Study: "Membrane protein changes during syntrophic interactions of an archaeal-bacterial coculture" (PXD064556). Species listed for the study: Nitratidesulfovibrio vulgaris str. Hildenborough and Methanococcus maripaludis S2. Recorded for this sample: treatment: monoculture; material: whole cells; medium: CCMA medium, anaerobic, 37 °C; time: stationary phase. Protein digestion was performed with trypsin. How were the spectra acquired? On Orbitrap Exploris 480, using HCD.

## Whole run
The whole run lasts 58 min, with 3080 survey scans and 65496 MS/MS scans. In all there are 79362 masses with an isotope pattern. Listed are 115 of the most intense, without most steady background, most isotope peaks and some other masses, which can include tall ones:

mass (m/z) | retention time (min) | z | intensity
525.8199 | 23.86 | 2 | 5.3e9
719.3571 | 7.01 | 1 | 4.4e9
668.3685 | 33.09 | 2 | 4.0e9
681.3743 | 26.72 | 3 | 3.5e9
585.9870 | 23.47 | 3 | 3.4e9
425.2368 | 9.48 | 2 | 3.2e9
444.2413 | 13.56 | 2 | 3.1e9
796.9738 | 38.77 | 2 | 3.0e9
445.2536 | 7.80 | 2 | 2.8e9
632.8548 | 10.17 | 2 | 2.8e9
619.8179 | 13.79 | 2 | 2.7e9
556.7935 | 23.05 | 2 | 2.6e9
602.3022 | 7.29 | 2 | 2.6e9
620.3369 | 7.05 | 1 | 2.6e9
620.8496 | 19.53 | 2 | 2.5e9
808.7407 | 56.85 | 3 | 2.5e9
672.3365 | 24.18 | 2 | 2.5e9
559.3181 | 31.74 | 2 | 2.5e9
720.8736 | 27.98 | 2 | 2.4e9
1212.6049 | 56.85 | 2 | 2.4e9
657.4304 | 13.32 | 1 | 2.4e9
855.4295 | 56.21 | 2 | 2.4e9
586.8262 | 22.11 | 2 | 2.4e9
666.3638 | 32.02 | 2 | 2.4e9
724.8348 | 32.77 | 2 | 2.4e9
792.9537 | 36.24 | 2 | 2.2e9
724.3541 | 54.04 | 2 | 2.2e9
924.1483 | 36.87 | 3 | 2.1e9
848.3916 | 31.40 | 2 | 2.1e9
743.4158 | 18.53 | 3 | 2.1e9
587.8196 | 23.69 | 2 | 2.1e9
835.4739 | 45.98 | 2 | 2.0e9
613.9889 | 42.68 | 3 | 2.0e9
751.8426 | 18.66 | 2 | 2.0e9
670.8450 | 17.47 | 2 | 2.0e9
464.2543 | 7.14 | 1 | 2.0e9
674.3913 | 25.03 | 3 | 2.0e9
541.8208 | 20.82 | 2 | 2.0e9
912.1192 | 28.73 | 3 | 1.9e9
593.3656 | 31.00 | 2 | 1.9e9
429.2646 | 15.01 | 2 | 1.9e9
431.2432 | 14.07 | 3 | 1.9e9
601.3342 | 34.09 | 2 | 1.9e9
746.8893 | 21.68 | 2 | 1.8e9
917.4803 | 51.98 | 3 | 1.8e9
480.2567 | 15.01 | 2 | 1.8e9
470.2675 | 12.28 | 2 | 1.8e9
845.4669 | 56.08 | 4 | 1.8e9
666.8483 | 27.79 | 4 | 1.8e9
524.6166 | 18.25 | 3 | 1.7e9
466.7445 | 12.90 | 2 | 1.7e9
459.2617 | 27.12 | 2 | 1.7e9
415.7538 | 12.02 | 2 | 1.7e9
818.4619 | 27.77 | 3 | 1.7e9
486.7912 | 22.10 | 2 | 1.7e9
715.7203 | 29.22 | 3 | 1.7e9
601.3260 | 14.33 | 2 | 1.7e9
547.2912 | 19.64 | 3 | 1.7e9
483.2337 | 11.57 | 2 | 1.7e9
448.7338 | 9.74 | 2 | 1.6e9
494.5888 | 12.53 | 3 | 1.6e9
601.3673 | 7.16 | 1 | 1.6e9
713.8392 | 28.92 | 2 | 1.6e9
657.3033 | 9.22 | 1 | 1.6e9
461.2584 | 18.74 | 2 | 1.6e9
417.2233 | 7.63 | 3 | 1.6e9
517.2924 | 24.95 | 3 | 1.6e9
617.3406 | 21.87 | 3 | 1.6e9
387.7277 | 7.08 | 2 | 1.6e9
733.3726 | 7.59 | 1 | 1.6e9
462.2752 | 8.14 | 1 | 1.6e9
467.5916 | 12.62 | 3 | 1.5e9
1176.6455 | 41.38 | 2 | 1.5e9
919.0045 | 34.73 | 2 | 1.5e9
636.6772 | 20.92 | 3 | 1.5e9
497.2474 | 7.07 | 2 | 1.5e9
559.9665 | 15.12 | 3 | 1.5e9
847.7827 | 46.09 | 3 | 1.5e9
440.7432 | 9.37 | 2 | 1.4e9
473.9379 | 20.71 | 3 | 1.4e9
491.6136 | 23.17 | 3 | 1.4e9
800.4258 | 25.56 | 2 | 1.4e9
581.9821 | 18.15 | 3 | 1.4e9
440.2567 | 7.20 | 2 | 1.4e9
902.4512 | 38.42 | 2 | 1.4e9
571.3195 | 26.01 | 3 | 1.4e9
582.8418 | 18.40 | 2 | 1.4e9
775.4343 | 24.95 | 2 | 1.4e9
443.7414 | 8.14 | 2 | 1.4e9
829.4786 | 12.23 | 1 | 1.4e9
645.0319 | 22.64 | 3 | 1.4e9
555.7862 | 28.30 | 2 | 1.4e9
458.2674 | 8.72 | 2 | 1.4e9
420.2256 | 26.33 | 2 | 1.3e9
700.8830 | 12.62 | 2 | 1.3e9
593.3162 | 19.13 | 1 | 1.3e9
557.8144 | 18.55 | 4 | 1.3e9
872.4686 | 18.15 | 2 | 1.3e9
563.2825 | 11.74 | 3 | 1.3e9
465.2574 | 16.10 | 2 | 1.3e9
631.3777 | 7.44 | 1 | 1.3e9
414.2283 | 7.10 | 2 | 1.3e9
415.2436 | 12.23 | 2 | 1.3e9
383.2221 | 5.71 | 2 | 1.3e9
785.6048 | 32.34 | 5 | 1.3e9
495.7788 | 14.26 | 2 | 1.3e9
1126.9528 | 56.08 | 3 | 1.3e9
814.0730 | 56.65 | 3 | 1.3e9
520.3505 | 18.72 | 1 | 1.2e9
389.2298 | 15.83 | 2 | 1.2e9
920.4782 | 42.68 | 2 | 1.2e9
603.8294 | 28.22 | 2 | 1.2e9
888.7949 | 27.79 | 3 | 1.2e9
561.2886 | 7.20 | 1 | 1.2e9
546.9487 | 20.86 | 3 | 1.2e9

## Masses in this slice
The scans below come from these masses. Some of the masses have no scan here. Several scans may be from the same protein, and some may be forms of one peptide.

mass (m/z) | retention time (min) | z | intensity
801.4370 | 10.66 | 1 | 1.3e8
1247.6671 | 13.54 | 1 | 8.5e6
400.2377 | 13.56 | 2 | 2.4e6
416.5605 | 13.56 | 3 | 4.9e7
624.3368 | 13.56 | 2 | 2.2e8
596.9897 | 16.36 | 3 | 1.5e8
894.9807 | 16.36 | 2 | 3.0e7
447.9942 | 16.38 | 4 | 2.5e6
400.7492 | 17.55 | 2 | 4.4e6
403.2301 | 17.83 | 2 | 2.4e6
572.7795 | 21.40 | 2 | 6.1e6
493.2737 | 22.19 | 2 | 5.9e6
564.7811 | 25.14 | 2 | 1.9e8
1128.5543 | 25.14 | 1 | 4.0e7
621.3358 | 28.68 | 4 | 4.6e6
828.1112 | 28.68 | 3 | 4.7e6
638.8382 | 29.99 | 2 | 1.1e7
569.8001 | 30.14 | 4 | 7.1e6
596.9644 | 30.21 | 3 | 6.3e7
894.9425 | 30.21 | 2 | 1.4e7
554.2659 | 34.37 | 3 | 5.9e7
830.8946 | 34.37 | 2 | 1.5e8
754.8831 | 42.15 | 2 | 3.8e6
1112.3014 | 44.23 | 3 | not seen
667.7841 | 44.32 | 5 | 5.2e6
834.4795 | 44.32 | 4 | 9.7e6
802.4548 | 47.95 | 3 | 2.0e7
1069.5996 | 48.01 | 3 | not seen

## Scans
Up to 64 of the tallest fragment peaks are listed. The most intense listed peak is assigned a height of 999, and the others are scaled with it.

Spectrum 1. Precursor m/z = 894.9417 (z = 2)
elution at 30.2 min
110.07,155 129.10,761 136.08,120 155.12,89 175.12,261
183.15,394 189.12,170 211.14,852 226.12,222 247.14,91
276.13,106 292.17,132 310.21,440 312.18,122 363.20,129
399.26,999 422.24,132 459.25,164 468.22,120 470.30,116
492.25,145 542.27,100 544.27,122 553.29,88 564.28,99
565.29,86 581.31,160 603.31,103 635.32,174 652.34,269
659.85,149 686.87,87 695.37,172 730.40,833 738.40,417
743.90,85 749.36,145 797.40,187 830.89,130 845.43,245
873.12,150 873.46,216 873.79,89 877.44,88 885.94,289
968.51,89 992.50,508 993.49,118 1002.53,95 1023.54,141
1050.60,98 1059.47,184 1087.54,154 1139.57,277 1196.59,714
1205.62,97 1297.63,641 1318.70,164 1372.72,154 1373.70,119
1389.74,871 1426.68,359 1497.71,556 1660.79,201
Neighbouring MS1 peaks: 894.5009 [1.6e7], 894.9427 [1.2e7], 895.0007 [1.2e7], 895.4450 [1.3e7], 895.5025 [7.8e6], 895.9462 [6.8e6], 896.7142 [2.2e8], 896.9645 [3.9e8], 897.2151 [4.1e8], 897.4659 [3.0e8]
Peptide matches:
#1 KYAETGFFDGTIFHR (confidence 99%)
Protein: peptidylprolyl isomerase (ppiB_1, A0A2L1CCJ2)
Fragment matches: 175.12 y1, 312.18 y2, 459.25 y3, 730.40 y6, 845.43 y7, 992.50 y8, 1139.57 y9, 1196.59 y10, 1297.63 y11, 1426.68 y12, 1497.71 y13, 749.36 y13(2+), 1660.79 y14, 830.89 y14(2+), 292.17 b2, 363.20 b3, 492.25 b4, 1059.47 b9, 885.94 precursor-H2O(2+), 110.07 immonium H, 136.08 immonium Y

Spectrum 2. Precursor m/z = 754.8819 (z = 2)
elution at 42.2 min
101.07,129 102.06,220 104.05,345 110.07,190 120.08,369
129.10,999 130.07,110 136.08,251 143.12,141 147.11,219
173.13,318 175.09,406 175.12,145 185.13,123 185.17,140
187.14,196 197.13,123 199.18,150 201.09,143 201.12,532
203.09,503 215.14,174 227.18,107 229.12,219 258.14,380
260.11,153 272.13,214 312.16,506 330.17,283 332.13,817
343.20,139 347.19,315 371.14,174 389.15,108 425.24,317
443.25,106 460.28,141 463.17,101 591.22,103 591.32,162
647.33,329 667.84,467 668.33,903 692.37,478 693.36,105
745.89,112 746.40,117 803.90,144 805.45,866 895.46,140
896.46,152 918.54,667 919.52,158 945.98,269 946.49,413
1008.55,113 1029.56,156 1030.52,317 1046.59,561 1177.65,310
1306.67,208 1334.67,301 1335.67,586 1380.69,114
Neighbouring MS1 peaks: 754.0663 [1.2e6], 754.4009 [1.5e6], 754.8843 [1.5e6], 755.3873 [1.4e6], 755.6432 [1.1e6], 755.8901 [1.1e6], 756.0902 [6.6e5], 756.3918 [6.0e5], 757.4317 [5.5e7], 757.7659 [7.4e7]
Peptide matches:
#1 MAEMQILTMIAEK (confidence 99%)
Protein: Conserved hypothetical archaeal protein (MMP0021, Q6M196)
Fragment matches: 147.11 y1, 347.19 y3, 460.28 y4, 591.32 y5, 692.37 y6, 805.45 y7, 918.54 y8, 1046.59 y9, 1306.67 y11, 203.09 b2, 332.13 b3, 463.17 b4, 591.22 b5, 129.10 y1-H2O, 258.14 y2-H2O, 330.17 y3-NH3, 443.25 y4-NH3, 1029.56 y9-NH3, 175.09 a2, 371.14 internal-EMQ-H2O, 389.15 internal-EMQ, 101.07 immonium Q, 102.06 immonium E, 104.05 immonium M

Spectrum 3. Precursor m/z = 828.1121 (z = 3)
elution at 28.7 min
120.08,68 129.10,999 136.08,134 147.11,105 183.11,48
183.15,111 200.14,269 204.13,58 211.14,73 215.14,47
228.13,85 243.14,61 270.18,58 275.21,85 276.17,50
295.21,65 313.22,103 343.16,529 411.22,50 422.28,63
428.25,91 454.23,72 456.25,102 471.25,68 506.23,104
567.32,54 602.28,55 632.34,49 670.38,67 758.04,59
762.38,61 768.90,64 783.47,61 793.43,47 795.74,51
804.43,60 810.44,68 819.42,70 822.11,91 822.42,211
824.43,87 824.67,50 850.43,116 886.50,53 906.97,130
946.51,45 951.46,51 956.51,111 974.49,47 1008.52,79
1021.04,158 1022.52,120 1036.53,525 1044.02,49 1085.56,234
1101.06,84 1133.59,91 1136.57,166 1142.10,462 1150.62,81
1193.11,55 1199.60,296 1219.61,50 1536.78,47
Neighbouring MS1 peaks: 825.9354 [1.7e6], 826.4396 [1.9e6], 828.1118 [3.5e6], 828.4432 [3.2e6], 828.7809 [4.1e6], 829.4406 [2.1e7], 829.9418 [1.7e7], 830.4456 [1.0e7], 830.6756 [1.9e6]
Peptide matches:
#1 AKLEEVLYSGEIKNDEELFKK (confidence 99%)
Protein: Conserved hypothetical archaeal protein (MMP0021, Q6M196)
Fragment matches: 147.11 y1, 275.21 y2, 422.28 y3, 1022.52 y8, 1150.62 y9, 632.34 y10(2+), 1536.78 y13, 768.90 y13(2+), 850.43 y14(2+), 906.97 y15(2+), 956.51 y16(2+), 1021.04 y17(2+), 1085.56 y18(2+), 1142.10 y19(2+), 804.43 y20(3+), 200.14 b2, 313.22 b3, 670.38 b6, 783.47 b7, 946.51 b8, 1219.61 b11, 974.49 b17(2+), 129.10 y1-H2O, 1133.59 y9-NH3, 183.11 b2-NH3, 295.21 b3-H2O, 822.11 precursor-H2O(3+), 822.42 precursor-NH3(3+), 215.14 internal-LE-CO, 243.14 internal-LE, 276.17 internal-FK, 428.25 internal-GEIK, 120.08 immonium F, 136.08 immonium Y
Another precursor seems to contribute: INDIYPDTGVISYGK, charge 2, m/z 827.92; its peaks: 204.13 y2, 228.13 b2, 343.16 b3, 454.23 y4, 456.25 b4, 567.32 y5, 1036.53 y10, 1199.60 y11

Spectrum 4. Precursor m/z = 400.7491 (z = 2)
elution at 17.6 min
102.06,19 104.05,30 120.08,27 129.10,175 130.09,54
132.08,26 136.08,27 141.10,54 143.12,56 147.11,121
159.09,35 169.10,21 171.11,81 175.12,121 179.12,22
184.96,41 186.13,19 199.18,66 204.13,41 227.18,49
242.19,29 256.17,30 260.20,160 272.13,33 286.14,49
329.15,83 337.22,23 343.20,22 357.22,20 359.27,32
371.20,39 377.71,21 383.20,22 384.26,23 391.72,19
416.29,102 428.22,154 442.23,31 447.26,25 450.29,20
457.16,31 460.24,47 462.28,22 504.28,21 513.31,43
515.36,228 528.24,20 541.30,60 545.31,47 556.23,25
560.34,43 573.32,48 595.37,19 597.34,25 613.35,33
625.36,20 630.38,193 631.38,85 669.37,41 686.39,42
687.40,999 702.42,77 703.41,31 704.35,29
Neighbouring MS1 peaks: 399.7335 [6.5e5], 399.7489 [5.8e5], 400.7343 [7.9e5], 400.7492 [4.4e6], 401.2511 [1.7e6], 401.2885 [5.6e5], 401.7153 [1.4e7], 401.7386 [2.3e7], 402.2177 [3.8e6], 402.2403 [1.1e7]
Peptide matches:
#1 IGDVGVIK (confidence 99%)
Protein: Conserved hypothetical archaeal protein (MMP0021, Q6M196)
Fragment matches: 147.11 y1, 260.20 y2, 359.27 y3, 416.29 y4, 515.36 y5, 630.38 y6, 687.40 y7, 171.11 b2, 286.14 b3, 442.23 b5, 541.30 b6, 129.10 y1-H2O, 130.09 y1-NH3, 242.19 y2-H2O, 613.35 y6-NH3, 143.12 a2, 513.31 a6, 256.17 internal-VGV, 272.13 internal-GDV, 329.15 internal-GDVG, 371.20 internal-DVGV

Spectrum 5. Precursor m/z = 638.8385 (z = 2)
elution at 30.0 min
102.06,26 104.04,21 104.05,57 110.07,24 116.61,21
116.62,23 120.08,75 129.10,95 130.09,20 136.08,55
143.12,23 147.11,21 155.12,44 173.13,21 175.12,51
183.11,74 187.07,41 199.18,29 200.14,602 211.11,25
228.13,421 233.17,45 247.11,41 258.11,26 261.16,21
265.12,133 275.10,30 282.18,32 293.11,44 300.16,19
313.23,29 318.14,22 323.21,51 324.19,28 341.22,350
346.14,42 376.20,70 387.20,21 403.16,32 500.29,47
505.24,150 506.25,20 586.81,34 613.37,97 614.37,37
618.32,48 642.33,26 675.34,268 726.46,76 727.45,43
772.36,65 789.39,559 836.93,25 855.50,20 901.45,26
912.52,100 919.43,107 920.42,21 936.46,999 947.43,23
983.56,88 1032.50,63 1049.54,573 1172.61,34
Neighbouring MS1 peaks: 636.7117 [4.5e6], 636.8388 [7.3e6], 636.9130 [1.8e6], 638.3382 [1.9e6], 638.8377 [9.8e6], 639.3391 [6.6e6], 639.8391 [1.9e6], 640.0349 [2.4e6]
Peptide matches:
#1 NLLFNGIESNR (confidence 99%)
Protein: Conserved hypothetical archaeal protein (MMP0021, Q6M196)
Fragment matches: 175.12 y1, 376.20 y3, 505.24 y4, 618.32 y5, 675.34 y6, 789.39 y7, 936.46 y8, 1049.54 y9, 228.13 b2, 341.22 b3, 772.36 y7-NH3, 919.43 y8-NH3, 211.11 b2-NH3, 323.21 b3-H2O, 324.19 b3-NH3, 642.33 b6-NH3, 200.14 a2, 313.23 a3, 233.17 internal-LF-CO, 261.16 internal-LF, 102.06 immonium E, 120.08 immonium F

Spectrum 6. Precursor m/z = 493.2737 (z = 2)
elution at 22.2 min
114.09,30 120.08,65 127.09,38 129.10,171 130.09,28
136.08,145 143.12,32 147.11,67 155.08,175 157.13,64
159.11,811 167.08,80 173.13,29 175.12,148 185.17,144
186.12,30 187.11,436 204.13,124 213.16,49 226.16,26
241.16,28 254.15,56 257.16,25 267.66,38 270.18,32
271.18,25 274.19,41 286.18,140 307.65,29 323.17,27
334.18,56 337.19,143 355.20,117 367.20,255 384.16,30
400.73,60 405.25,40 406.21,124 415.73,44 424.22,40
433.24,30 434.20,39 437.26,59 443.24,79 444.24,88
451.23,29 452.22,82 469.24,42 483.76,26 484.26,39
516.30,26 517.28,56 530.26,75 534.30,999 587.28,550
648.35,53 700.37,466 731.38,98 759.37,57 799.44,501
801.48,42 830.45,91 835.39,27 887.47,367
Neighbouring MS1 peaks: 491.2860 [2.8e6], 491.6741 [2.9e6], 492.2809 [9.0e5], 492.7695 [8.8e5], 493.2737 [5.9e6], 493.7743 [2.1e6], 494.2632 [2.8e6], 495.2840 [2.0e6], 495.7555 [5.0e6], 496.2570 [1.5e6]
Peptide matches:
#1 SVVIGYYGK (confidence 99%)
Protein: Conserved hypothetical archaeal protein (MMP0021, Q6M196)
Fragment matches: 147.11 y1, 204.13 y2, 367.20 y3, 530.26 y4, 587.28 y5, 700.37 y6, 799.44 y7, 187.11 b2, 286.18 b3, 129.10 y1-H2O, 130.09 y1-NH3, 186.12 y2-H2O, 159.11 a2, 185.17 internal-VI-CO, 213.16 internal-VI, 270.18 internal-VIG, 334.18 internal-IGY, 384.16 internal-GYY, 433.24 internal-VIGY, 136.08 immonium Y

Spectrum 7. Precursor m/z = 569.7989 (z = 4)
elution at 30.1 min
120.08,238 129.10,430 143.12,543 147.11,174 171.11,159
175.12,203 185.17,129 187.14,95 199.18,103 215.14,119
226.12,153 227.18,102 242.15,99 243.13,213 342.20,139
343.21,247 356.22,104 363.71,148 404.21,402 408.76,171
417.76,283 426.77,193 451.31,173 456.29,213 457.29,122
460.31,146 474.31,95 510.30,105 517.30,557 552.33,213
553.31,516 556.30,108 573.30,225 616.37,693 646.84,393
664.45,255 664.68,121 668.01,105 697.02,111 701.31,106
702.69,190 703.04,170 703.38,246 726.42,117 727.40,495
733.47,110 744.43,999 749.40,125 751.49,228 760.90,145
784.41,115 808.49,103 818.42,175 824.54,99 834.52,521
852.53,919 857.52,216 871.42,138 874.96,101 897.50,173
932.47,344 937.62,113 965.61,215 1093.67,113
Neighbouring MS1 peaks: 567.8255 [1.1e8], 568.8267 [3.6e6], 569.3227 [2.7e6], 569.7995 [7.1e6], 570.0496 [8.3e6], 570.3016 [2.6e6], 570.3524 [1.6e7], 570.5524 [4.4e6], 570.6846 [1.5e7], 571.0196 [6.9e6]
Peptide matches:
#1 AVNKDLDDLFNYRHDLSIK (confidence 99%)
Protein: Conserved hypothetical archaeal protein (MMP0021, Q6M196)
Fragment matches: 147.11 y1, 460.31 y4, 573.30 y9(2+), 646.84 y10(2+), 703.38 y11(2+), 760.90 y12(2+), 818.42 y13(2+), 874.96 y14(2+), 932.47 y15(2+), 664.68 y16(3+), 702.69 y17(3+), 171.11 b2, 871.42 b8, 129.10 y1-H2O, 143.12 a2, 120.08 immonium F
Another precursor seems to contribute: LLRLPASTIQVIGAEK, charge 3, m/z 570.35; its peaks: 227.18 b2, 404.21 y4, 517.30 y5, 616.37 y6, 664.45 b6, 744.43 y7, 751.49 b7, 852.53 b8, 857.52 y8, 965.61 b9, 1093.67 b10

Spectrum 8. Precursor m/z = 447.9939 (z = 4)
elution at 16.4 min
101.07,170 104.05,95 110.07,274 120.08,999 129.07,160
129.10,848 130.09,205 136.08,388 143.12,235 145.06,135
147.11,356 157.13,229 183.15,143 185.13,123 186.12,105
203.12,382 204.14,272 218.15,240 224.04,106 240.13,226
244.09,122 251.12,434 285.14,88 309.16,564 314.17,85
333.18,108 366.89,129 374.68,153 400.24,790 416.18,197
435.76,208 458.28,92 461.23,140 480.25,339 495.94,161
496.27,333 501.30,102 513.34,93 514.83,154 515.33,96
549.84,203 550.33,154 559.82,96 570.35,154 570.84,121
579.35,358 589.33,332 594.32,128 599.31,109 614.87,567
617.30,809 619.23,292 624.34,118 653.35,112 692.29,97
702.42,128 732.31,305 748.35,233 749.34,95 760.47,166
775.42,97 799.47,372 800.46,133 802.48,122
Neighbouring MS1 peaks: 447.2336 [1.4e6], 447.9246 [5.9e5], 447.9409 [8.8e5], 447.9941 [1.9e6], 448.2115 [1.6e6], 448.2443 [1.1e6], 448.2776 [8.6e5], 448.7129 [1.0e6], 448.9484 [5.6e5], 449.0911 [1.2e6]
Peptide matches:
#1 DGIQKETFAPIKNEAK (confidence 99%)
Protein: peptidylprolyl isomerase (ppiB_1, A0A2L1CCJ2)
Fragment matches: 147.11 y1, 218.15 y2, 461.23 y4, 589.33 y5, 702.42 y6, 799.47 y7, 400.24 y7(2+), 435.76 y8(2+), 559.82 y10(2+), 624.34 y11(2+), 129.10 y1-H2O, 130.09 y1-NH3, 145.06 a2, 101.07 immonium Q, 120.08 immonium F

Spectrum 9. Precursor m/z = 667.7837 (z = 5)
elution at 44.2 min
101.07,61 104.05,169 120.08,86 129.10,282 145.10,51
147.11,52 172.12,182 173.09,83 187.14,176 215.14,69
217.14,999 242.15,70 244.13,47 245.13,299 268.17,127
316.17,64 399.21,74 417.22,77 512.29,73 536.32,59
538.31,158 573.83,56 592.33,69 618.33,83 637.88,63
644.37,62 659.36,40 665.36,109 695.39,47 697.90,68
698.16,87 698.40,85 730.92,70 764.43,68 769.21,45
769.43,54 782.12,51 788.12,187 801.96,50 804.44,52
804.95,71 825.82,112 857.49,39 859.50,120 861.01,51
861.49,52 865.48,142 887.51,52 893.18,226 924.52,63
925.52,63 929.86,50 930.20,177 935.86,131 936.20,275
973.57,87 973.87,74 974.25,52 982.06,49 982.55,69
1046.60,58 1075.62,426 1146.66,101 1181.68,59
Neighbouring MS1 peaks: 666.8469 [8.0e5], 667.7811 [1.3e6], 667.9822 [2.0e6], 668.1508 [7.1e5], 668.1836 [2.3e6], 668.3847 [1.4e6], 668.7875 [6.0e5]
Peptide matches:
#1 MIATIQTTLGTIKIELFADKAPITVENFKK (confidence 99%)
Protein: peptidylprolyl isomerase (ppiB_1, A0A2L1CCJ2)
Fragment matches: 147.11 y1, 536.32 y4, 665.36 y5, 764.43 y6, 865.48 y7, 1075.62 y9, 538.31 y9(2+), 1146.66 y10, 573.83 y10(2+), 637.88 y11(2+), 695.39 y12(2+), 730.92 y13(2+), 804.44 y14(2+), 925.52 y16(2+), 982.06 y17(2+), 1181.68 y21(2+), 788.12 y21(3+), 825.82 y22(3+), 859.50 y23(3+), 893.18 y24(3+), 935.86 y25(3+), 245.13 b2, 316.17 b3, 417.22 b4, 973.57 b18(2+), 129.10 y1-H2O, 399.21 b4-H2O, 512.29 b5-H2O, 217.14 a2, 145.10 internal-AT-CO, 173.09 internal-AT, 187.14 internal-TI-CO, 215.14 internal-TI, 242.15 internal-IQ, 244.13 internal-DK, 101.07 immonium Q, 104.05 immonium M, 120.08 immonium F, 804.95 y14(2+) iso1

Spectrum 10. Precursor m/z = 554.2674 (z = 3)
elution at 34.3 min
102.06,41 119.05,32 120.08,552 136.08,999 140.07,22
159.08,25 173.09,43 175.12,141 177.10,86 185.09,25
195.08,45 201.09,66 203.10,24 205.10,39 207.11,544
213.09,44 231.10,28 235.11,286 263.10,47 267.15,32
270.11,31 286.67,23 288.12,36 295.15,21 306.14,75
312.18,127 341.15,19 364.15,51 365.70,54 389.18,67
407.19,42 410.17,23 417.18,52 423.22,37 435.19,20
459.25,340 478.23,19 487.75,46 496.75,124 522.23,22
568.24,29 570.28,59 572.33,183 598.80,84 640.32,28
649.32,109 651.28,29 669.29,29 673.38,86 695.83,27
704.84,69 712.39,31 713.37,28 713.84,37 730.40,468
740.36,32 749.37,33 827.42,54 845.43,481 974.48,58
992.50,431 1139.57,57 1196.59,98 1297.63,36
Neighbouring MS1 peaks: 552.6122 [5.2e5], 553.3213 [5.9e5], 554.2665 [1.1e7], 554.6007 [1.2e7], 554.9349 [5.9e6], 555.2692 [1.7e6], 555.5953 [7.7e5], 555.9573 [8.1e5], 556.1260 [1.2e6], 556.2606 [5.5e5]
Against scan 1, the neutral mass is about 128.09 Da lighter. Recurring here: scan 1's y3, y6, y7, y8, y9, y10, y11 and y13(2+). Shifted by that mass: scan 1's b3 to 235.11 (b2 here), b4 to 364.15 (b3 here).
Peptide matches:
#1 YAETGFFDGTIFHR (confidence 99%)
Protein: peptidylprolyl isomerase (ppiB_1, A0A2L1CCJ2)
Fragment matches: 175.12 y1, 312.18 y2, 459.25 y3, 572.33 y4, 286.67 y4(2+), 673.38 y5, 730.40 y6, 365.70 y6(2+), 845.43 y7, 423.22 y7(2+), 992.50 y8, 496.75 y8(2+), 1139.57 y9, 570.28 y9(2+), 1196.59 y10, 598.80 y10(2+), 1297.63 y11, 649.32 y11(2+), 713.84 y12(2+), 749.37 y13(2+), 235.11 b2, 364.15 b3, 669.29 b6, 712.39 y6-H2O, 713.37 y6-NH3, 827.42 y7-H2O, 974.48 y8-H2O, 487.75 y8-H2O(2+), 640.32 y11-H2O(2+), 704.84 y12-H2O(2+), 740.36 y13-H2O(2+), 651.28 b6-H2O, 207.11 a2, 159.08 internal-TG, 173.09 internal-AE-CO, 177.10 internal-GF-CO, 201.09 internal-AE, 203.10 internal-ET-CO, 205.10 internal-GF, 213.09 internal-ET-H2O, 231.10 internal-ET, 263.10 internal-FD, 270.11 internal-ETG-H2O, 288.12 internal-ETG, 306.14 internal-TGF, 410.17 internal-FFD, 435.19 internal-ETGF, 102.06 immonium E, 120.08 immonium F, 136.08 immonium Y

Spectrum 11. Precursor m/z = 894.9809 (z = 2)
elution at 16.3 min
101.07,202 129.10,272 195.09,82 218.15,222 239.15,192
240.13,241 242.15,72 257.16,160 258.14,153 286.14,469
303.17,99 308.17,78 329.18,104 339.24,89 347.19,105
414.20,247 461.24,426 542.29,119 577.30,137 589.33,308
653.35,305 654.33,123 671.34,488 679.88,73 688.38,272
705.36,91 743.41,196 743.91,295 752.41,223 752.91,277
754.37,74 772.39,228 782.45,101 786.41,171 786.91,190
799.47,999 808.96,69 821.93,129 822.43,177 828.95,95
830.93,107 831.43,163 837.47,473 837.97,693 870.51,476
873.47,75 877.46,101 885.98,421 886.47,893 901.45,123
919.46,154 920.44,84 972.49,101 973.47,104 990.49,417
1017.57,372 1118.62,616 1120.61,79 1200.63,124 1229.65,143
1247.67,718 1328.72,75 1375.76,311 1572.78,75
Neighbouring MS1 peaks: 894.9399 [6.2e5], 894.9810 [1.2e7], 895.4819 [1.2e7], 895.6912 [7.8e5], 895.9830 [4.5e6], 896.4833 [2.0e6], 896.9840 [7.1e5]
Same neutral mass as scan 8, in a different charge state and at about the same time. The peaks in common include scan 8's y2, y4, y5 and y7.
Peptide matches:
#1 DGIQKETFAPIKNEAK (confidence 99%)
Protein: peptidylprolyl isomerase (ppiB_1, A0A2L1CCJ2)
Fragment matches: 218.15 y2, 347.19 y3, 461.24 y4, 589.33 y5, 799.47 y7, 870.51 y8, 1017.57 y9, 1118.62 y10, 1247.67 y11, 1375.76 y12, 688.38 y12(2+), 752.41 y13(2+), 808.96 y14(2+), 837.47 y15(2+), 286.14 b3, 414.20 b4, 542.29 b5, 671.34 b6, 772.39 b7, 919.46 b8, 990.49 b9, 1200.63 b11, 1328.72 b12, 786.41 b14(2+), 821.93 b15(2+), 129.10 y1-H2O, 329.18 y3-H2O, 1229.65 y11-H2O, 679.88 y12-NH3(2+), 743.41 y13-H2O(2+), 743.91 y13-NH3(2+), 828.95 y15-NH3(2+), 754.37 b7-H2O, 973.47 b9-NH3, 258.14 a3, 885.98 precursor-H2O(2+), 886.47 precursor-NH3(2+), 242.15 internal-IQ, 257.16 internal-QK, 339.24 internal-PIK, 101.07 immonium Q, 752.91 y13(2+) iso1, 786.91 b14(2+) iso1, 822.43 b15(2+) iso1, 837.97 y15(2+) iso1

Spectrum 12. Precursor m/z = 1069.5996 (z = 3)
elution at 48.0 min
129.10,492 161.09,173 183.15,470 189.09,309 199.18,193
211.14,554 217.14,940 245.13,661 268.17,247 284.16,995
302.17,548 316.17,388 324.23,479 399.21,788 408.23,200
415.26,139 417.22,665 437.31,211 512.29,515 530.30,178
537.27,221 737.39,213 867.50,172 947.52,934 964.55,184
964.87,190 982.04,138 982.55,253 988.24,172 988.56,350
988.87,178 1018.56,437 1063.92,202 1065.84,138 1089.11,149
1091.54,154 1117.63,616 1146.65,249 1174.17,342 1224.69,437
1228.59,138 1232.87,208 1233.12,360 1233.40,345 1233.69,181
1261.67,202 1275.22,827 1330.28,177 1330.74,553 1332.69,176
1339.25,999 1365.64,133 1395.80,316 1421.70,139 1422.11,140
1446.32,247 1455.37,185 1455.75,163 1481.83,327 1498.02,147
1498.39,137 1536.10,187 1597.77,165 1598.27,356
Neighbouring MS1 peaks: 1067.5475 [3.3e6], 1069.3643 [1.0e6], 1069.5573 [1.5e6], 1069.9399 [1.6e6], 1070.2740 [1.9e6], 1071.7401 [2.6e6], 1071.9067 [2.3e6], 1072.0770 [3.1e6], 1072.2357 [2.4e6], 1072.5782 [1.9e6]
Against scan 9, the neutral mass is about 128.11 Da lighter. Shared peaks include scan 9's b2, b3 and b4. Shifted by that mass, divided by the ion's charge: scan 9's y5 to 537.27 (y4 here), y7 to 737.39 (y6 here), y9 to 947.52 (y8 here), y10 to 1018.56 (y9 here), y21(2+) to 1117.63 (y20(2+) here).
Peptide matches:
#1 MIATIQTTLGTIKIELFADKAPITVENFK (confidence 99%)
Protein: peptidylprolyl isomerase (ppiB_1, A0A2L1CCJ2)
Fragment matches: 408.23 y3, 537.27 y4, 737.39 y6, 947.52 y8, 1018.56 y9, 1146.65 y10, 1261.67 y11, 982.04 y17(2+), 1089.11 y19(2+), 1117.63 y20(2+), 1174.17 y21(2+), 1224.69 y22(2+), 1275.22 y23(2+), 1339.25 y24(2+), 1395.80 y25(2+), 1446.32 y26(2+), 1481.83 y27(2+), 245.13 b2, 316.17 b3, 417.22 b4, 530.30 b5, 129.10 y1-H2O, 1330.74 y24-NH3(2+), 399.21 b4-H2O, 512.29 b5-H2O, 964.55 b18-H2O(2+), 217.14 a2, 1063.92 precursor-NH3(3+), 183.15 internal-PI-CO, 211.14 internal-PI

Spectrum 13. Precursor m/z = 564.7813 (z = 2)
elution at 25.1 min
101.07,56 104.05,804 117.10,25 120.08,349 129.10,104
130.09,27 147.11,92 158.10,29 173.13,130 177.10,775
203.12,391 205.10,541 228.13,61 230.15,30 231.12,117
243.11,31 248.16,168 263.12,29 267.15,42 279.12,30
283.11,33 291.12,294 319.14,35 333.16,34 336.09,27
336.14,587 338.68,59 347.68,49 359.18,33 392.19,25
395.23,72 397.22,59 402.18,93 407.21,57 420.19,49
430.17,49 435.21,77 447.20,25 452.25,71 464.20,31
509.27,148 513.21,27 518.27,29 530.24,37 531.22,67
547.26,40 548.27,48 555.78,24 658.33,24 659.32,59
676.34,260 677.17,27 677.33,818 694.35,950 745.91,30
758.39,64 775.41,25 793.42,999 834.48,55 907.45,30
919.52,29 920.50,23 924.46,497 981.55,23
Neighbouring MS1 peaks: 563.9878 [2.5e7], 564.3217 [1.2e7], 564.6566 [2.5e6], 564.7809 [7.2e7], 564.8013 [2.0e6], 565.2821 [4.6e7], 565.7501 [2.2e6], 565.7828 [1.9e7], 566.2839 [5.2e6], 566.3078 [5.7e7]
Peptide matches:
#1 GFMVQGGGFTK (confidence 99%)
Protein: peptidylprolyl isomerase (ppiB_1, A0A2L1CCJ2)
Fragment matches: 147.11 y1, 248.16 y2, 395.23 y3, 452.25 y4, 509.27 y5, 694.35 y7, 347.68 y7(2+), 793.42 y8, 397.22 y8(2+), 924.46 y9, 205.10 b2, 336.14 b3, 435.21 b4, 129.10 y1-H2O, 130.09 y1-NH3, 230.15 y2-H2O, 676.34 y7-H2O, 677.33 y7-NH3, 338.68 y7-H2O(2+), 775.41 y8-H2O, 177.10 a2, 407.21 a4, 555.78 precursor-H2O(2+), 203.12 internal-MV-CO, 228.13 internal-VQ, 231.12 internal-MV, 279.12 internal-FM, 319.14 internal-GGGF, 359.18 internal-MVQ, 101.07 immonium Q, 104.05 immonium M, 120.08 immonium F

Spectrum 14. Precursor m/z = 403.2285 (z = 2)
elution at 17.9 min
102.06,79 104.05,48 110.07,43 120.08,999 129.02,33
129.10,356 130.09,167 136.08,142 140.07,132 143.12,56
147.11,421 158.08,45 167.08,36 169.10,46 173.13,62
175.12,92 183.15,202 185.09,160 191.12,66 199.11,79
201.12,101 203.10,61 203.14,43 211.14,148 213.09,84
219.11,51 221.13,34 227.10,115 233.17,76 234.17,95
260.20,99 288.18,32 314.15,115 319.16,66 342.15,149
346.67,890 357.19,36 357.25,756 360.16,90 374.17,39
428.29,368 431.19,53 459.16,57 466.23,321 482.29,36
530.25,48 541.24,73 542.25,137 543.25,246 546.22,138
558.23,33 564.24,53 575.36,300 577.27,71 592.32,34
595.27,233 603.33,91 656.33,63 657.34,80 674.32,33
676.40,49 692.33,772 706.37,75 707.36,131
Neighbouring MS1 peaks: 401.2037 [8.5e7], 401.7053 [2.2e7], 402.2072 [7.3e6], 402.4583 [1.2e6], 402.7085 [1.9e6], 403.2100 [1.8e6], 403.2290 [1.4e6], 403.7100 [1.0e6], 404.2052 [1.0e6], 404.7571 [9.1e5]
Peptide matches:
#1 ETFAPIK (confidence 98%)
Protein: peptidylprolyl isomerase (ppiB_1, A0A2L1CCJ2)
Fragment matches: 147.11 y1, 260.20 y2, 357.25 y3, 428.29 y4, 575.36 y5, 288.18 y5(2+), 676.40 y6, 129.10 y1-H2O, 130.09 y1-NH3, 213.09 b2-H2O, 360.16 b3-H2O, 431.19 b4-H2O, 102.06 a1, 203.10 a2, 120.08 immonium F

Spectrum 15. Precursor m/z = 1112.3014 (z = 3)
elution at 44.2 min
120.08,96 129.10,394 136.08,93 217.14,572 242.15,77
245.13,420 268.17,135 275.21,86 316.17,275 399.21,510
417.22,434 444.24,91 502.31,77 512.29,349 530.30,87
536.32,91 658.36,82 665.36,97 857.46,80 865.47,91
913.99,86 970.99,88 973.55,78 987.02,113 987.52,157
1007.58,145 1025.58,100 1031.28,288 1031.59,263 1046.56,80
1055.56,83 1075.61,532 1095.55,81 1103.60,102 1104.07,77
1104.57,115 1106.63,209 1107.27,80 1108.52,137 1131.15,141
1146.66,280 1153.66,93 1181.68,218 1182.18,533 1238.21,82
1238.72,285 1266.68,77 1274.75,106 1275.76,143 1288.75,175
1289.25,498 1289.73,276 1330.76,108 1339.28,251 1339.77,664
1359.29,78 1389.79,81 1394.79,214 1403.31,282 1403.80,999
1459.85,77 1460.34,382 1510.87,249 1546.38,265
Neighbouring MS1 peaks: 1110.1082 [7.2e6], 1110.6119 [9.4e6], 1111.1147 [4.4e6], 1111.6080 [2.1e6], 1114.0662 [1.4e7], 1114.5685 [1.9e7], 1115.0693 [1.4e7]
Same neutral mass as scan 9, at another charge and at about the same time. The peaks in common include scan 9's b3, b4, y4, y5, y7, y9, y10 and y21(2+).
Peptide matches:
#1 MIATIQTTLGTIKIELFADKAPITVENFKK (confidence 98%)
Protein: peptidylprolyl isomerase (ppiB_1, A0A2L1CCJ2)
Fragment matches: 275.21 y2, 536.32 y4, 665.36 y5, 865.47 y7, 1075.61 y9, 1146.66 y10, 1274.75 y11, 1389.79 y12, 1181.68 y21(2+), 1238.21 y22(2+), 1288.75 y23(2+), 1339.28 y24(2+), 1403.31 y25(2+), 1459.85 y26(2+), 245.13 b2, 316.17 b3, 417.22 b4, 530.30 b5, 658.36 b6, 973.55 b9, 129.10 y1-H2O, 1330.76 y24-NH3(2+), 1394.79 y25-NH3(2+), 399.21 b4-H2O, 512.29 b5-H2O, 217.14 a2, 502.31 a5, 1106.63 precursor-NH3(3+), 242.15 internal-IQ, 444.24 internal-TIQT, 120.08 immonium F, 1182.18 y21(2+) iso1, 1275.76 y11 iso1, 1289.25 y23(2+) iso1, 1339.77 y24(2+) iso1

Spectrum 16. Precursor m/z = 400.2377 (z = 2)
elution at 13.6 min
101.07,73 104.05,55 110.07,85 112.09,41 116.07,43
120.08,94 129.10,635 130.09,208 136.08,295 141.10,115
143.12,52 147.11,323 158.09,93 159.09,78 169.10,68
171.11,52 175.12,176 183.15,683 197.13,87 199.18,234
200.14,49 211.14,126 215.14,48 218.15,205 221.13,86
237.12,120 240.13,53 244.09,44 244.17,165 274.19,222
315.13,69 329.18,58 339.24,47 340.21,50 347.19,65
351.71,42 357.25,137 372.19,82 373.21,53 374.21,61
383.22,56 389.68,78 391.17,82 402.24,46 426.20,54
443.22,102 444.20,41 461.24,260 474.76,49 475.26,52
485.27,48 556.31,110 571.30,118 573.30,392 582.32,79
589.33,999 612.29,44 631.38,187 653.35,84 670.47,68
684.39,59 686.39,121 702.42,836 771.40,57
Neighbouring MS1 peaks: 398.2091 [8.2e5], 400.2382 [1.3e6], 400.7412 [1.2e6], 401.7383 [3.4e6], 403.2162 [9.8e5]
Against scan 8, this peptide measures about 989.49 Da lighter. The peaks in common include that scan's y1, y2, y4, y5 and y6.
Peptide matches:
#1 PIKNEAK (confidence 99%)
Protein: peptidylprolyl isomerase (ppiB_1, A0A2L1CCJ2)
Fragment matches: 147.11 y1, 218.15 y2, 347.19 y3, 461.24 y4, 589.33 y5, 702.42 y6, 351.71 y6(2+), 211.14 b2, 339.24 b3, 582.32 b5, 129.10 y1-H2O, 130.09 y1-NH3, 200.14 y2-H2O, 329.18 y3-H2O, 443.22 y4-H2O, 444.20 y4-NH3, 183.15 a2, 244.09 internal-NE, 372.19 internal-KNE, 485.27 internal-IKNE

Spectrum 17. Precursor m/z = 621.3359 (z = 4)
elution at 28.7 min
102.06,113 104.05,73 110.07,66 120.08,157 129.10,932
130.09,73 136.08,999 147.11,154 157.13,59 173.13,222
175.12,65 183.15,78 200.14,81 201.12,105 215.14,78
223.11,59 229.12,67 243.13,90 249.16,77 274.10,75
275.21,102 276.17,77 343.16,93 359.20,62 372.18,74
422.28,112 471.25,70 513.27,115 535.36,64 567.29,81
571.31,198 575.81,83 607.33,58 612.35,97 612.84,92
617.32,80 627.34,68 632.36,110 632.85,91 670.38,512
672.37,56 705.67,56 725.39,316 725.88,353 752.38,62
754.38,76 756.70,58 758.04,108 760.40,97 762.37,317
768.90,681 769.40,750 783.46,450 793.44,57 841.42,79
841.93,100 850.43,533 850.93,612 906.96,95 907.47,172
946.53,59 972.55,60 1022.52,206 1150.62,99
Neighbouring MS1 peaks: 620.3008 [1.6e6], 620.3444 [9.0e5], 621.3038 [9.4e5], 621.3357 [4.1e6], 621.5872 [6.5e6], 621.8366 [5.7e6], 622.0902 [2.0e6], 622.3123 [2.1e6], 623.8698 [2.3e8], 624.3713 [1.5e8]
Same neutral mass as scan 3, in a different charge state and at about the same time. The peaks in common include scan 3's y1, y2, y3, y8, y9, y10(2+), y13(2+) and y14(2+).
Peptide matches:
#1 AKLEEVLYSGEIKNDEELFKK (confidence 99%)
Protein: Conserved hypothetical archaeal protein (MMP0021, Q6M196)
Fragment matches: 147.11 y1, 275.21 y2, 422.28 y3, 535.36 y4, 1022.52 y8, 1150.62 y9, 575.81 y9(2+), 632.36 y10(2+), 725.39 y12(2+), 768.90 y13(2+), 850.43 y14(2+), 567.29 y14(3+), 200.14 b2, 571.31 b5, 670.38 b6, 783.46 b7, 946.53 b8, 129.10 y1-H2O, 130.09 y1-NH3, 841.42 y14-H2O(2+), 201.12 internal-EV-CO, 215.14 internal-LE-CO, 229.12 internal-EV, 243.13 internal-LE, 274.10 internal-SGE, 276.17 internal-FK, 372.18 internal-LEE, 102.06 immonium E, 120.08 immonium F, 136.08 immonium Y, 725.88 y12(2+) iso1, 769.40 y13(2+) iso1, 841.93 y14-H2O(2+) iso1, 850.93 y14(2+) iso1

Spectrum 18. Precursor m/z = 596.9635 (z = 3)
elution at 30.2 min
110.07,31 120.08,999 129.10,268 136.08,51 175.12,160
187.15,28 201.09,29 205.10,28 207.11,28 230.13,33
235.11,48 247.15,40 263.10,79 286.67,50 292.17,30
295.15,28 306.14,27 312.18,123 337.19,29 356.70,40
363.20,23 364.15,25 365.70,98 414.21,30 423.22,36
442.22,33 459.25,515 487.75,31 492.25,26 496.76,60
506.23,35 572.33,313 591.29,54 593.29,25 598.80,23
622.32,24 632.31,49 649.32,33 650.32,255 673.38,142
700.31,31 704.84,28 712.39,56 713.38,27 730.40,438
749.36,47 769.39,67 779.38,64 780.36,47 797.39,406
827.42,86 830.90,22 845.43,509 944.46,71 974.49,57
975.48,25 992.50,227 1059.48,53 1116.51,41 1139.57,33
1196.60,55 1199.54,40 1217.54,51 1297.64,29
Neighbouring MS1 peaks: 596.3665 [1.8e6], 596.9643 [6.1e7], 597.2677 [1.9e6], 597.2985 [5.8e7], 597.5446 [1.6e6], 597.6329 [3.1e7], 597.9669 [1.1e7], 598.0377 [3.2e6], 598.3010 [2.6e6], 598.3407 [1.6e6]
Same neutral mass as scan 1, in a different charge state and at about the same time. The peaks in common include scan 1's y6, y7, y8, y9, y10, y11, y13(2+) and y14(2+).
Peptide matches:
#1 KYAETGFFDGTIFHR (confidence 99%)
Protein: peptidylprolyl isomerase (ppiB_1, A0A2L1CCJ2)
Fragment matches: 175.12 y1, 312.18 y2, 459.25 y3, 230.13 y3(2+), 572.33 y4, 286.67 y4(2+), 673.38 y5, 337.19 y5(2+), 730.40 y6, 365.70 y6(2+), 845.43 y7, 423.22 y7(2+), 992.50 y8, 496.76 y8(2+), 1139.57 y9, 1196.60 y10, 598.80 y10(2+), 1297.64 y11, 649.32 y11(2+), 749.36 y13(2+), 830.90 y14(2+), 292.17 b2, 363.20 b3, 492.25 b4, 593.29 b5, 650.32 b6, 797.39 b7, 944.46 b8, 1059.48 b9, 1116.51 b10, 1217.54 b11, 295.15 y2-NH3, 442.22 y3-NH3, 712.39 y6-H2O, 713.38 y6-NH3, 356.70 y6-H2O(2+), 827.42 y7-H2O, 414.21 y7-H2O(2+), 974.49 y8-H2O, 975.48 y8-NH3, 487.75 y8-H2O(2+), 704.84 y12-H2O(2+), 632.31 b6-H2O, 779.38 b7-H2O, 780.36 b7-NH3, 1199.54 b11-H2O, 622.32 a6, 769.39 a7, 591.29 precursor-NH3(3+), 201.09 internal-AE, 205.10 internal-GF, 207.11 internal-YA-CO, 235.11 internal-YA, 263.10 internal-FD, 306.14 internal-TGF, 364.15 internal-YAE, 110.07 immonium H, 120.08 immonium F, 136.08 immonium Y

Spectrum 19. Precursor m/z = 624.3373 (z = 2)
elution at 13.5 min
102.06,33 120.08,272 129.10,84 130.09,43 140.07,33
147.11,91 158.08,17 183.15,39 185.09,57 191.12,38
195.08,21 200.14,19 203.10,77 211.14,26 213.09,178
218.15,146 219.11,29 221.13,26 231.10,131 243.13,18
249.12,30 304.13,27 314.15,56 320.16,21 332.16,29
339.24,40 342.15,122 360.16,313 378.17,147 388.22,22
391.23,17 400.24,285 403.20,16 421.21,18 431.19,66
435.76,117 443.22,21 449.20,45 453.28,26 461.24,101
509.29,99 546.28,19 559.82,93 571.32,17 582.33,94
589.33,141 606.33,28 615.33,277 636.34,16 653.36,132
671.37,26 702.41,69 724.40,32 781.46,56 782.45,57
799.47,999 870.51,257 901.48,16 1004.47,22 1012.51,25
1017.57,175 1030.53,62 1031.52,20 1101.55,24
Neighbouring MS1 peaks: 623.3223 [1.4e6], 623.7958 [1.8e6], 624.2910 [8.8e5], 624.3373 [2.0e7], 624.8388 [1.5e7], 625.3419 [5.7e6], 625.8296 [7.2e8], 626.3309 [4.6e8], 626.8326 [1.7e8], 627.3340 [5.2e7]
Compared with scan 14, the neutral mass is about 442.22 Da heavier. The peaks in common include scan 14's y1. Shifted by that mass, divided by the ion's charge: that scan's y2 to 702.41 (y6 here), y3 to 799.47 (y7 here), y4 to 870.51 (y8 here), y5 to 1017.57 (y9 here), y5(2+) to 509.29 (y9(2+) here).
Peptide matches:
#1 ETFAPIKNEAK (confidence 99%)
Protein: peptidylprolyl isomerase (ppiB_1, A0A2L1CCJ2)
Fragment matches: 147.11 y1, 218.15 y2, 461.24 y4, 589.33 y5, 702.41 y6, 799.47 y7, 400.24 y7(2+), 870.51 y8, 435.76 y8(2+), 1017.57 y9, 509.29 y9(2+), 559.82 y10(2+), 231.10 b2, 378.17 b3, 449.20 b4, 901.48 b8, 1030.53 b9, 1101.55 b10, 129.10 y1-H2O, 130.09 y1-NH3, 200.14 y2-H2O, 443.22 y4-H2O, 571.32 y5-H2O, 781.46 y7-H2O, 782.45 y7-NH3, 391.23 y7-H2O(2+), 213.09 b2-H2O, 360.16 b3-H2O, 431.19 b4-H2O, 1012.51 b9-H2O, 102.06 a1, 203.10 a2, 421.21 a4, 615.33 precursor-H2O(2+), 183.15 internal-PI-CO, 191.12 internal-FA-CO, 211.14 internal-PI, 219.11 internal-FA, 221.13 internal-TF-CO, 249.12 internal-TF, 320.16 internal-TFA, 339.24 internal-PIK, 453.28 internal-PIKN, 582.33 internal-PIKNE, 653.36 internal-PIKNEA, 120.08 immonium F

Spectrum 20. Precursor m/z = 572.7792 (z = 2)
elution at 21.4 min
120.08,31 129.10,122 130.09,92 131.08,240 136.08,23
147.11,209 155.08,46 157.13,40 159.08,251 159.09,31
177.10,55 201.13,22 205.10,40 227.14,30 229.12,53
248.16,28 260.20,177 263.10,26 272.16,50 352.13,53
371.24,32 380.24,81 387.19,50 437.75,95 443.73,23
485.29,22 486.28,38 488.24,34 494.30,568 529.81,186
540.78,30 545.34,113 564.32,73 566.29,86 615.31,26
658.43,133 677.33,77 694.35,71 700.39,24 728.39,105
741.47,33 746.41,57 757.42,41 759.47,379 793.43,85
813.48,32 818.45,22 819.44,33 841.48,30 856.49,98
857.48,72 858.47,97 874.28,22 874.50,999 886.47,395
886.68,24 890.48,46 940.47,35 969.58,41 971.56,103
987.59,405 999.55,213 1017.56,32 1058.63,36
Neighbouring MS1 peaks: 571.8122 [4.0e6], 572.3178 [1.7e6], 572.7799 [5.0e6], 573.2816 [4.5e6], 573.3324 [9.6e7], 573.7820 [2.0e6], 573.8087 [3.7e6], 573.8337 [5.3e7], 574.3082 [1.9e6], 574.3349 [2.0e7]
Compared with scan 13, this peptide measures about 16.00 Da heavier. Recurring here: that scan's b2, y1, y2, y7 and y8. Shifted by that mass: that scan's b3 to 352.13.
Peptide matches:
#1 GFM(+15.99)VQGGGFTK (confidence 90%)
Protein: peptidylprolyl isomerase (ppiB_1, A0A2L1CCJ2)
Fragment matches: 147.11 y1, 248.16 y2, 566.29 y6, 694.35 y7, 793.43 y8, 205.10 b2, 352.13 b3, 129.10 y1-H2O, 130.09 y1-NH3, 677.33 y7-NH3, 177.10 a2, 540.78 precursor-CH4SO(2+), 120.08 immonium F
Another precursor seems to contribute: SAIDTIREIK, charge 2, m/z 573.33; its peaks: 159.08 b2, 260.20 y2, 272.16 b3, 387.19 b4, 488.24 b5, 545.34 y4, 658.43 y5, 757.42 b7, 759.47 y6, 874.50 y7, 886.47 b8, 987.59 y8, 999.55 b9, 1058.63 y9

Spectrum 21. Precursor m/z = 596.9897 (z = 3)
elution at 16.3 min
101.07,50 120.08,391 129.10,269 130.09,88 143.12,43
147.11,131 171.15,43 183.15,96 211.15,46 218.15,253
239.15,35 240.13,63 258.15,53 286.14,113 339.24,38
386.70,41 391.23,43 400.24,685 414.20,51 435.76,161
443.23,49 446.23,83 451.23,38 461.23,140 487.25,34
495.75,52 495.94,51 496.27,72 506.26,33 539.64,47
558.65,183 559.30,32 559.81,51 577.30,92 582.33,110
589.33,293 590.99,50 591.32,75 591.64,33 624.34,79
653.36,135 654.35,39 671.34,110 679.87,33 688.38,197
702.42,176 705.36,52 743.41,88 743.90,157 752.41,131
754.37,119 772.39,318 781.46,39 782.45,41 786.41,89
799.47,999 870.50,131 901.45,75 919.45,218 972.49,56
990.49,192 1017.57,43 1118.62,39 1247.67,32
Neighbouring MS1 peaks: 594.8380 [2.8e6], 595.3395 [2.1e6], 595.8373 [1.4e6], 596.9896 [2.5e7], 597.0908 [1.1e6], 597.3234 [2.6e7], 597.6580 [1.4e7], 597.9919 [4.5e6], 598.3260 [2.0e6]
The same neutral mass as scan 11, in a different charge state and at about the same time. Recurring here: that scan's y5, y7, y8, y9, y10, y11, y12(2+) and y13(2+).
Peptide matches:
#1 DGIQKETFAPIKNEAK (confidence 99%)
Protein: peptidylprolyl isomerase (ppiB_1, A0A2L1CCJ2)
Fragment matches: 147.11 y1, 218.15 y2, 461.23 y4, 589.33 y5, 702.42 y6, 799.47 y7, 400.24 y7(2+), 870.50 y8, 435.76 y8(2+), 1017.57 y9, 1118.62 y10, 559.81 y10(2+), 1247.67 y11, 624.34 y11(2+), 688.38 y12(2+), 752.41 y13(2+), 539.64 y14(3+), 558.65 y15(3+), 286.14 b3, 414.20 b4, 671.34 b6, 772.39 b7, 386.70 b7(2+), 919.45 b8, 990.49 b9, 495.75 b9(2+), 786.41 b14(2+), 129.10 y1-H2O, 130.09 y1-NH3, 443.23 y4-H2O, 781.46 y7-H2O, 782.45 y7-NH3, 391.23 y7-H2O(2+), 679.87 y12-NH3(2+), 743.41 y13-H2O(2+), 743.90 y13-NH3(2+), 754.37 b7-H2O, 901.45 b8-H2O, 451.23 b8-H2O(2+), 258.15 a3, 590.99 precursor-H2O(3+), 591.32 precursor-NH3(3+), 183.15 internal-PI-CO, 211.15 internal-PI, 339.24 internal-PIK, 487.25 internal-QKET, 506.26 internal-KETF, 582.33 internal-PIKNE, 653.36 internal-PIKNEA, 101.07 immonium Q, 120.08 immonium F

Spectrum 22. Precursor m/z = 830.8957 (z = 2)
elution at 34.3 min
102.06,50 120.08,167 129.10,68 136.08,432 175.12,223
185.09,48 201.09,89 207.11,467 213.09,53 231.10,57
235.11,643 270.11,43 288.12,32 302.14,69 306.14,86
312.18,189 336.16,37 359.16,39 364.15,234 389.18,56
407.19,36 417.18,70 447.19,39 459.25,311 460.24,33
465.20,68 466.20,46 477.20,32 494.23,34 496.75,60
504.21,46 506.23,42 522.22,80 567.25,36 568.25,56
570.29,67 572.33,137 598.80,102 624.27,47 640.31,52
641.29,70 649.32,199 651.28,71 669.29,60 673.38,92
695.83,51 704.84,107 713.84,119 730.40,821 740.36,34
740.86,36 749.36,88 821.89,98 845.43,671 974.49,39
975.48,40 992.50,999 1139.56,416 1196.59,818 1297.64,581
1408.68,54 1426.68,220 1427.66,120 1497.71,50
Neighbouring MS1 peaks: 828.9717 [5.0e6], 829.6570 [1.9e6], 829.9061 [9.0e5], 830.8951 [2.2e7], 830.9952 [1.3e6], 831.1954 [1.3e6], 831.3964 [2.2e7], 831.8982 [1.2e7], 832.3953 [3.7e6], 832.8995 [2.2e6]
Same neutral mass as scan 10, at another charge and at about the same time. Recurring here: scan 10's y9, y9(2+), y10, y10(2+), y11, y11(2+), y12(2+) and y13(2+).
Peptide matches:
#1 YAETGFFDGTIFHR (confidence 99%)
Protein: peptidylprolyl isomerase (ppiB_1, A0A2L1CCJ2)
Fragment matches: 175.12 y1, 312.18 y2, 459.25 y3, 572.33 y4, 673.38 y5, 730.40 y6, 845.43 y7, 992.50 y8, 496.75 y8(2+), 1139.56 y9, 570.29 y9(2+), 1196.59 y10, 598.80 y10(2+), 1297.64 y11, 649.32 y11(2+), 1426.68 y12, 713.84 y12(2+), 1497.71 y13, 749.36 y13(2+), 235.11 b2, 364.15 b3, 465.20 b4, 522.22 b5, 669.29 b6, 974.49 y8-H2O, 975.48 y8-NH3, 640.31 y11-H2O(2+), 1408.68 y12-H2O, 704.84 y12-H2O(2+), 740.36 y13-H2O(2+), 447.19 b4-H2O, 504.21 b5-H2O, 651.28 b6-H2O, 207.11 a2, 336.16 a3, 494.23 a5, 641.29 a6, 821.89 precursor-H2O(2+), 201.09 internal-AE, 213.09 internal-ET-H2O, 231.10 internal-ET, 270.11 internal-ETG-H2O, 288.12 internal-ETG, 302.14 internal-AET, 306.14 internal-TGF, 359.16 internal-AETG, 102.06 immonium E, 120.08 immonium F, 136.08 immonium Y, 740.86 y13-H2O(2+) iso1

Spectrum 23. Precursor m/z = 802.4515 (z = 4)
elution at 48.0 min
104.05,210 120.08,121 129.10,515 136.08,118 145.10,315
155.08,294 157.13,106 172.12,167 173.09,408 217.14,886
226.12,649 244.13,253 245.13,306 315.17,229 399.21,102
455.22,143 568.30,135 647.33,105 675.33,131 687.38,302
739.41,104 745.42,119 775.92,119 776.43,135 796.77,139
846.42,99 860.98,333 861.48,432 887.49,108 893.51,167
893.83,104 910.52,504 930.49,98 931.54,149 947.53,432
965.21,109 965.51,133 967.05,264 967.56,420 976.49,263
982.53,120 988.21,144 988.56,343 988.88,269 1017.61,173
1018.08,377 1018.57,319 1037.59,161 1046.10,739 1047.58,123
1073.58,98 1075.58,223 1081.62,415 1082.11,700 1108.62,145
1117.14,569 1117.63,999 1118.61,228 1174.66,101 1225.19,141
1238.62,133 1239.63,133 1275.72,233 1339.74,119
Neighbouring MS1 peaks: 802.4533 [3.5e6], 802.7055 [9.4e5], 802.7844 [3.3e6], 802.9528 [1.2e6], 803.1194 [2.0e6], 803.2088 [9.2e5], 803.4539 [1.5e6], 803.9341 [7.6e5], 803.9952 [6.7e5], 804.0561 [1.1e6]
The same neutral mass as scan 12, in a different charge state and at about the same time. The peaks in common include scan 12's b2, y8, y9 and y20(2+).
Peptide matches:
#1 MIATIQTTLGTIKIELFADKAPITVENFK (confidence 60%)
Protein: peptidylprolyl isomerase (ppiB_1, A0A2L1CCJ2), if the peptide is right
Fragment matches: 947.53 y8, 1018.57 y9, 1117.63 y20(2+), 745.42 y20(3+), 988.21 y27(3+), 245.13 b2, 129.10 y1-H2O, 930.49 y8-NH3, 1108.62 y20-H2O(2+), 399.21 b4-H2O, 217.14 a2, 315.17 internal-ADK, 104.05 immonium M, 120.08 immonium F

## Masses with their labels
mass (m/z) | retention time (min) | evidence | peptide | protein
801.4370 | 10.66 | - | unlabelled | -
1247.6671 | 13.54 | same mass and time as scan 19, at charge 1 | ETFAPIKNEAK | peptidylprolyl isomerase (A0A2L1CCJ2)
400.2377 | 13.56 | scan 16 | PIKNEAK | peptidylprolyl isomerase (A0A2L1CCJ2)
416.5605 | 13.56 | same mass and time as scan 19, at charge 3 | ETFAPIKNEAK | peptidylprolyl isomerase (A0A2L1CCJ2)
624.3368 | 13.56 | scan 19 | ETFAPIKNEAK | peptidylprolyl isomerase (A0A2L1CCJ2)
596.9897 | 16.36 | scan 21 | DGIQKETFAPIKNEAK | peptidylprolyl isomerase (A0A2L1CCJ2)
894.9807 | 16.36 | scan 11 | DGIQKETFAPIKNEAK | peptidylprolyl isomerase (A0A2L1CCJ2)
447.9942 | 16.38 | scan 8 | DGIQKETFAPIKNEAK | peptidylprolyl isomerase (A0A2L1CCJ2)
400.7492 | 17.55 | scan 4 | IGDVGVIK | Conserved hypothetical archaeal protein (Q6M196)
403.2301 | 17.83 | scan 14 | ETFAPIK | peptidylprolyl isomerase (A0A2L1CCJ2)
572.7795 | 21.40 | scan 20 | GFM(+15.99)VQGGGFTK | peptidylprolyl isomerase (A0A2L1CCJ2)
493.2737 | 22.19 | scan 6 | SVVIGYYGK | Conserved hypothetical archaeal protein (Q6M196)
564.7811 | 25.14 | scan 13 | GFMVQGGGFTK | peptidylprolyl isomerase (A0A2L1CCJ2)
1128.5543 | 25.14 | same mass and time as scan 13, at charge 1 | GFMVQGGGFTK | peptidylprolyl isomerase (A0A2L1CCJ2)
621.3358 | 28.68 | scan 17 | AKLEEVLYSGEIKNDEELFKK | Conserved hypothetical archaeal protein (Q6M196)
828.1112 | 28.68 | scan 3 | AKLEEVLYSGEIKNDEELFKK | Conserved hypothetical archaeal protein (Q6M196)
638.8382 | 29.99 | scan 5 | NLLFNGIESNR | Conserved hypothetical archaeal protein (Q6M196)
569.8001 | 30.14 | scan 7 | AVNKDLDDLFNYRHDLSIK | Conserved hypothetical archaeal protein (Q6M196)
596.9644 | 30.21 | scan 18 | KYAETGFFDGTIFHR | peptidylprolyl isomerase (A0A2L1CCJ2)
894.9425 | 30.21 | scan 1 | KYAETGFFDGTIFHR | peptidylprolyl isomerase (A0A2L1CCJ2)
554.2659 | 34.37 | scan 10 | YAETGFFDGTIFHR | peptidylprolyl isomerase (A0A2L1CCJ2)
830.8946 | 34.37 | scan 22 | YAETGFFDGTIFHR | peptidylprolyl isomerase (A0A2L1CCJ2)
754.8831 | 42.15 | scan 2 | MAEMQILTMIAEK | Conserved hypothetical archaeal protein (Q6M196)
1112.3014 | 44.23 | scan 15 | MIATIQTTLGTIKIELFADKAPITVENFKK | peptidylprolyl isomerase (A0A2L1CCJ2)
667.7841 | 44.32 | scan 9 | MIATIQTTLGTIKIELFADKAPITVENFKK | peptidylprolyl isomerase (A0A2L1CCJ2)
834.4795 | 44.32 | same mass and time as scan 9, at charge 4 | MIATIQTTLGTIKIELFADKAPITVENFKK | peptidylprolyl isomerase (A0A2L1CCJ2)
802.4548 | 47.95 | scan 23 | MIATIQTTLGTIKIELFADKAPITVENFK (uncertain) | peptidylprolyl isomerase (A0A2L1CCJ2), if the peptide is right
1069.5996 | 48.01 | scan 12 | MIATIQTTLGTIKIELFADKAPITVENFK | peptidylprolyl isomerase (A0A2L1CCJ2)

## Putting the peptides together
- Scans 1, 8, 9, 10, 11, 12, 13, 14, 15, 16, 18, 19, 20, 21 and 22: 9 peptides of peptidylprolyl isomerase (ppiB_1, A0A2L1CCJ2). These scans cover residues 1-44 and 48-74 of its 162 residues. Scan 23 may belong here too.
- Scans 2, 3, 4, 5, 6, 7 and 17: 6 peptides of Conserved hypothetical archaeal protein (MMP0021, Q6M196). These scans cover residues 2-10, 21-52, 186-217 and 221-228 of its 291 residues.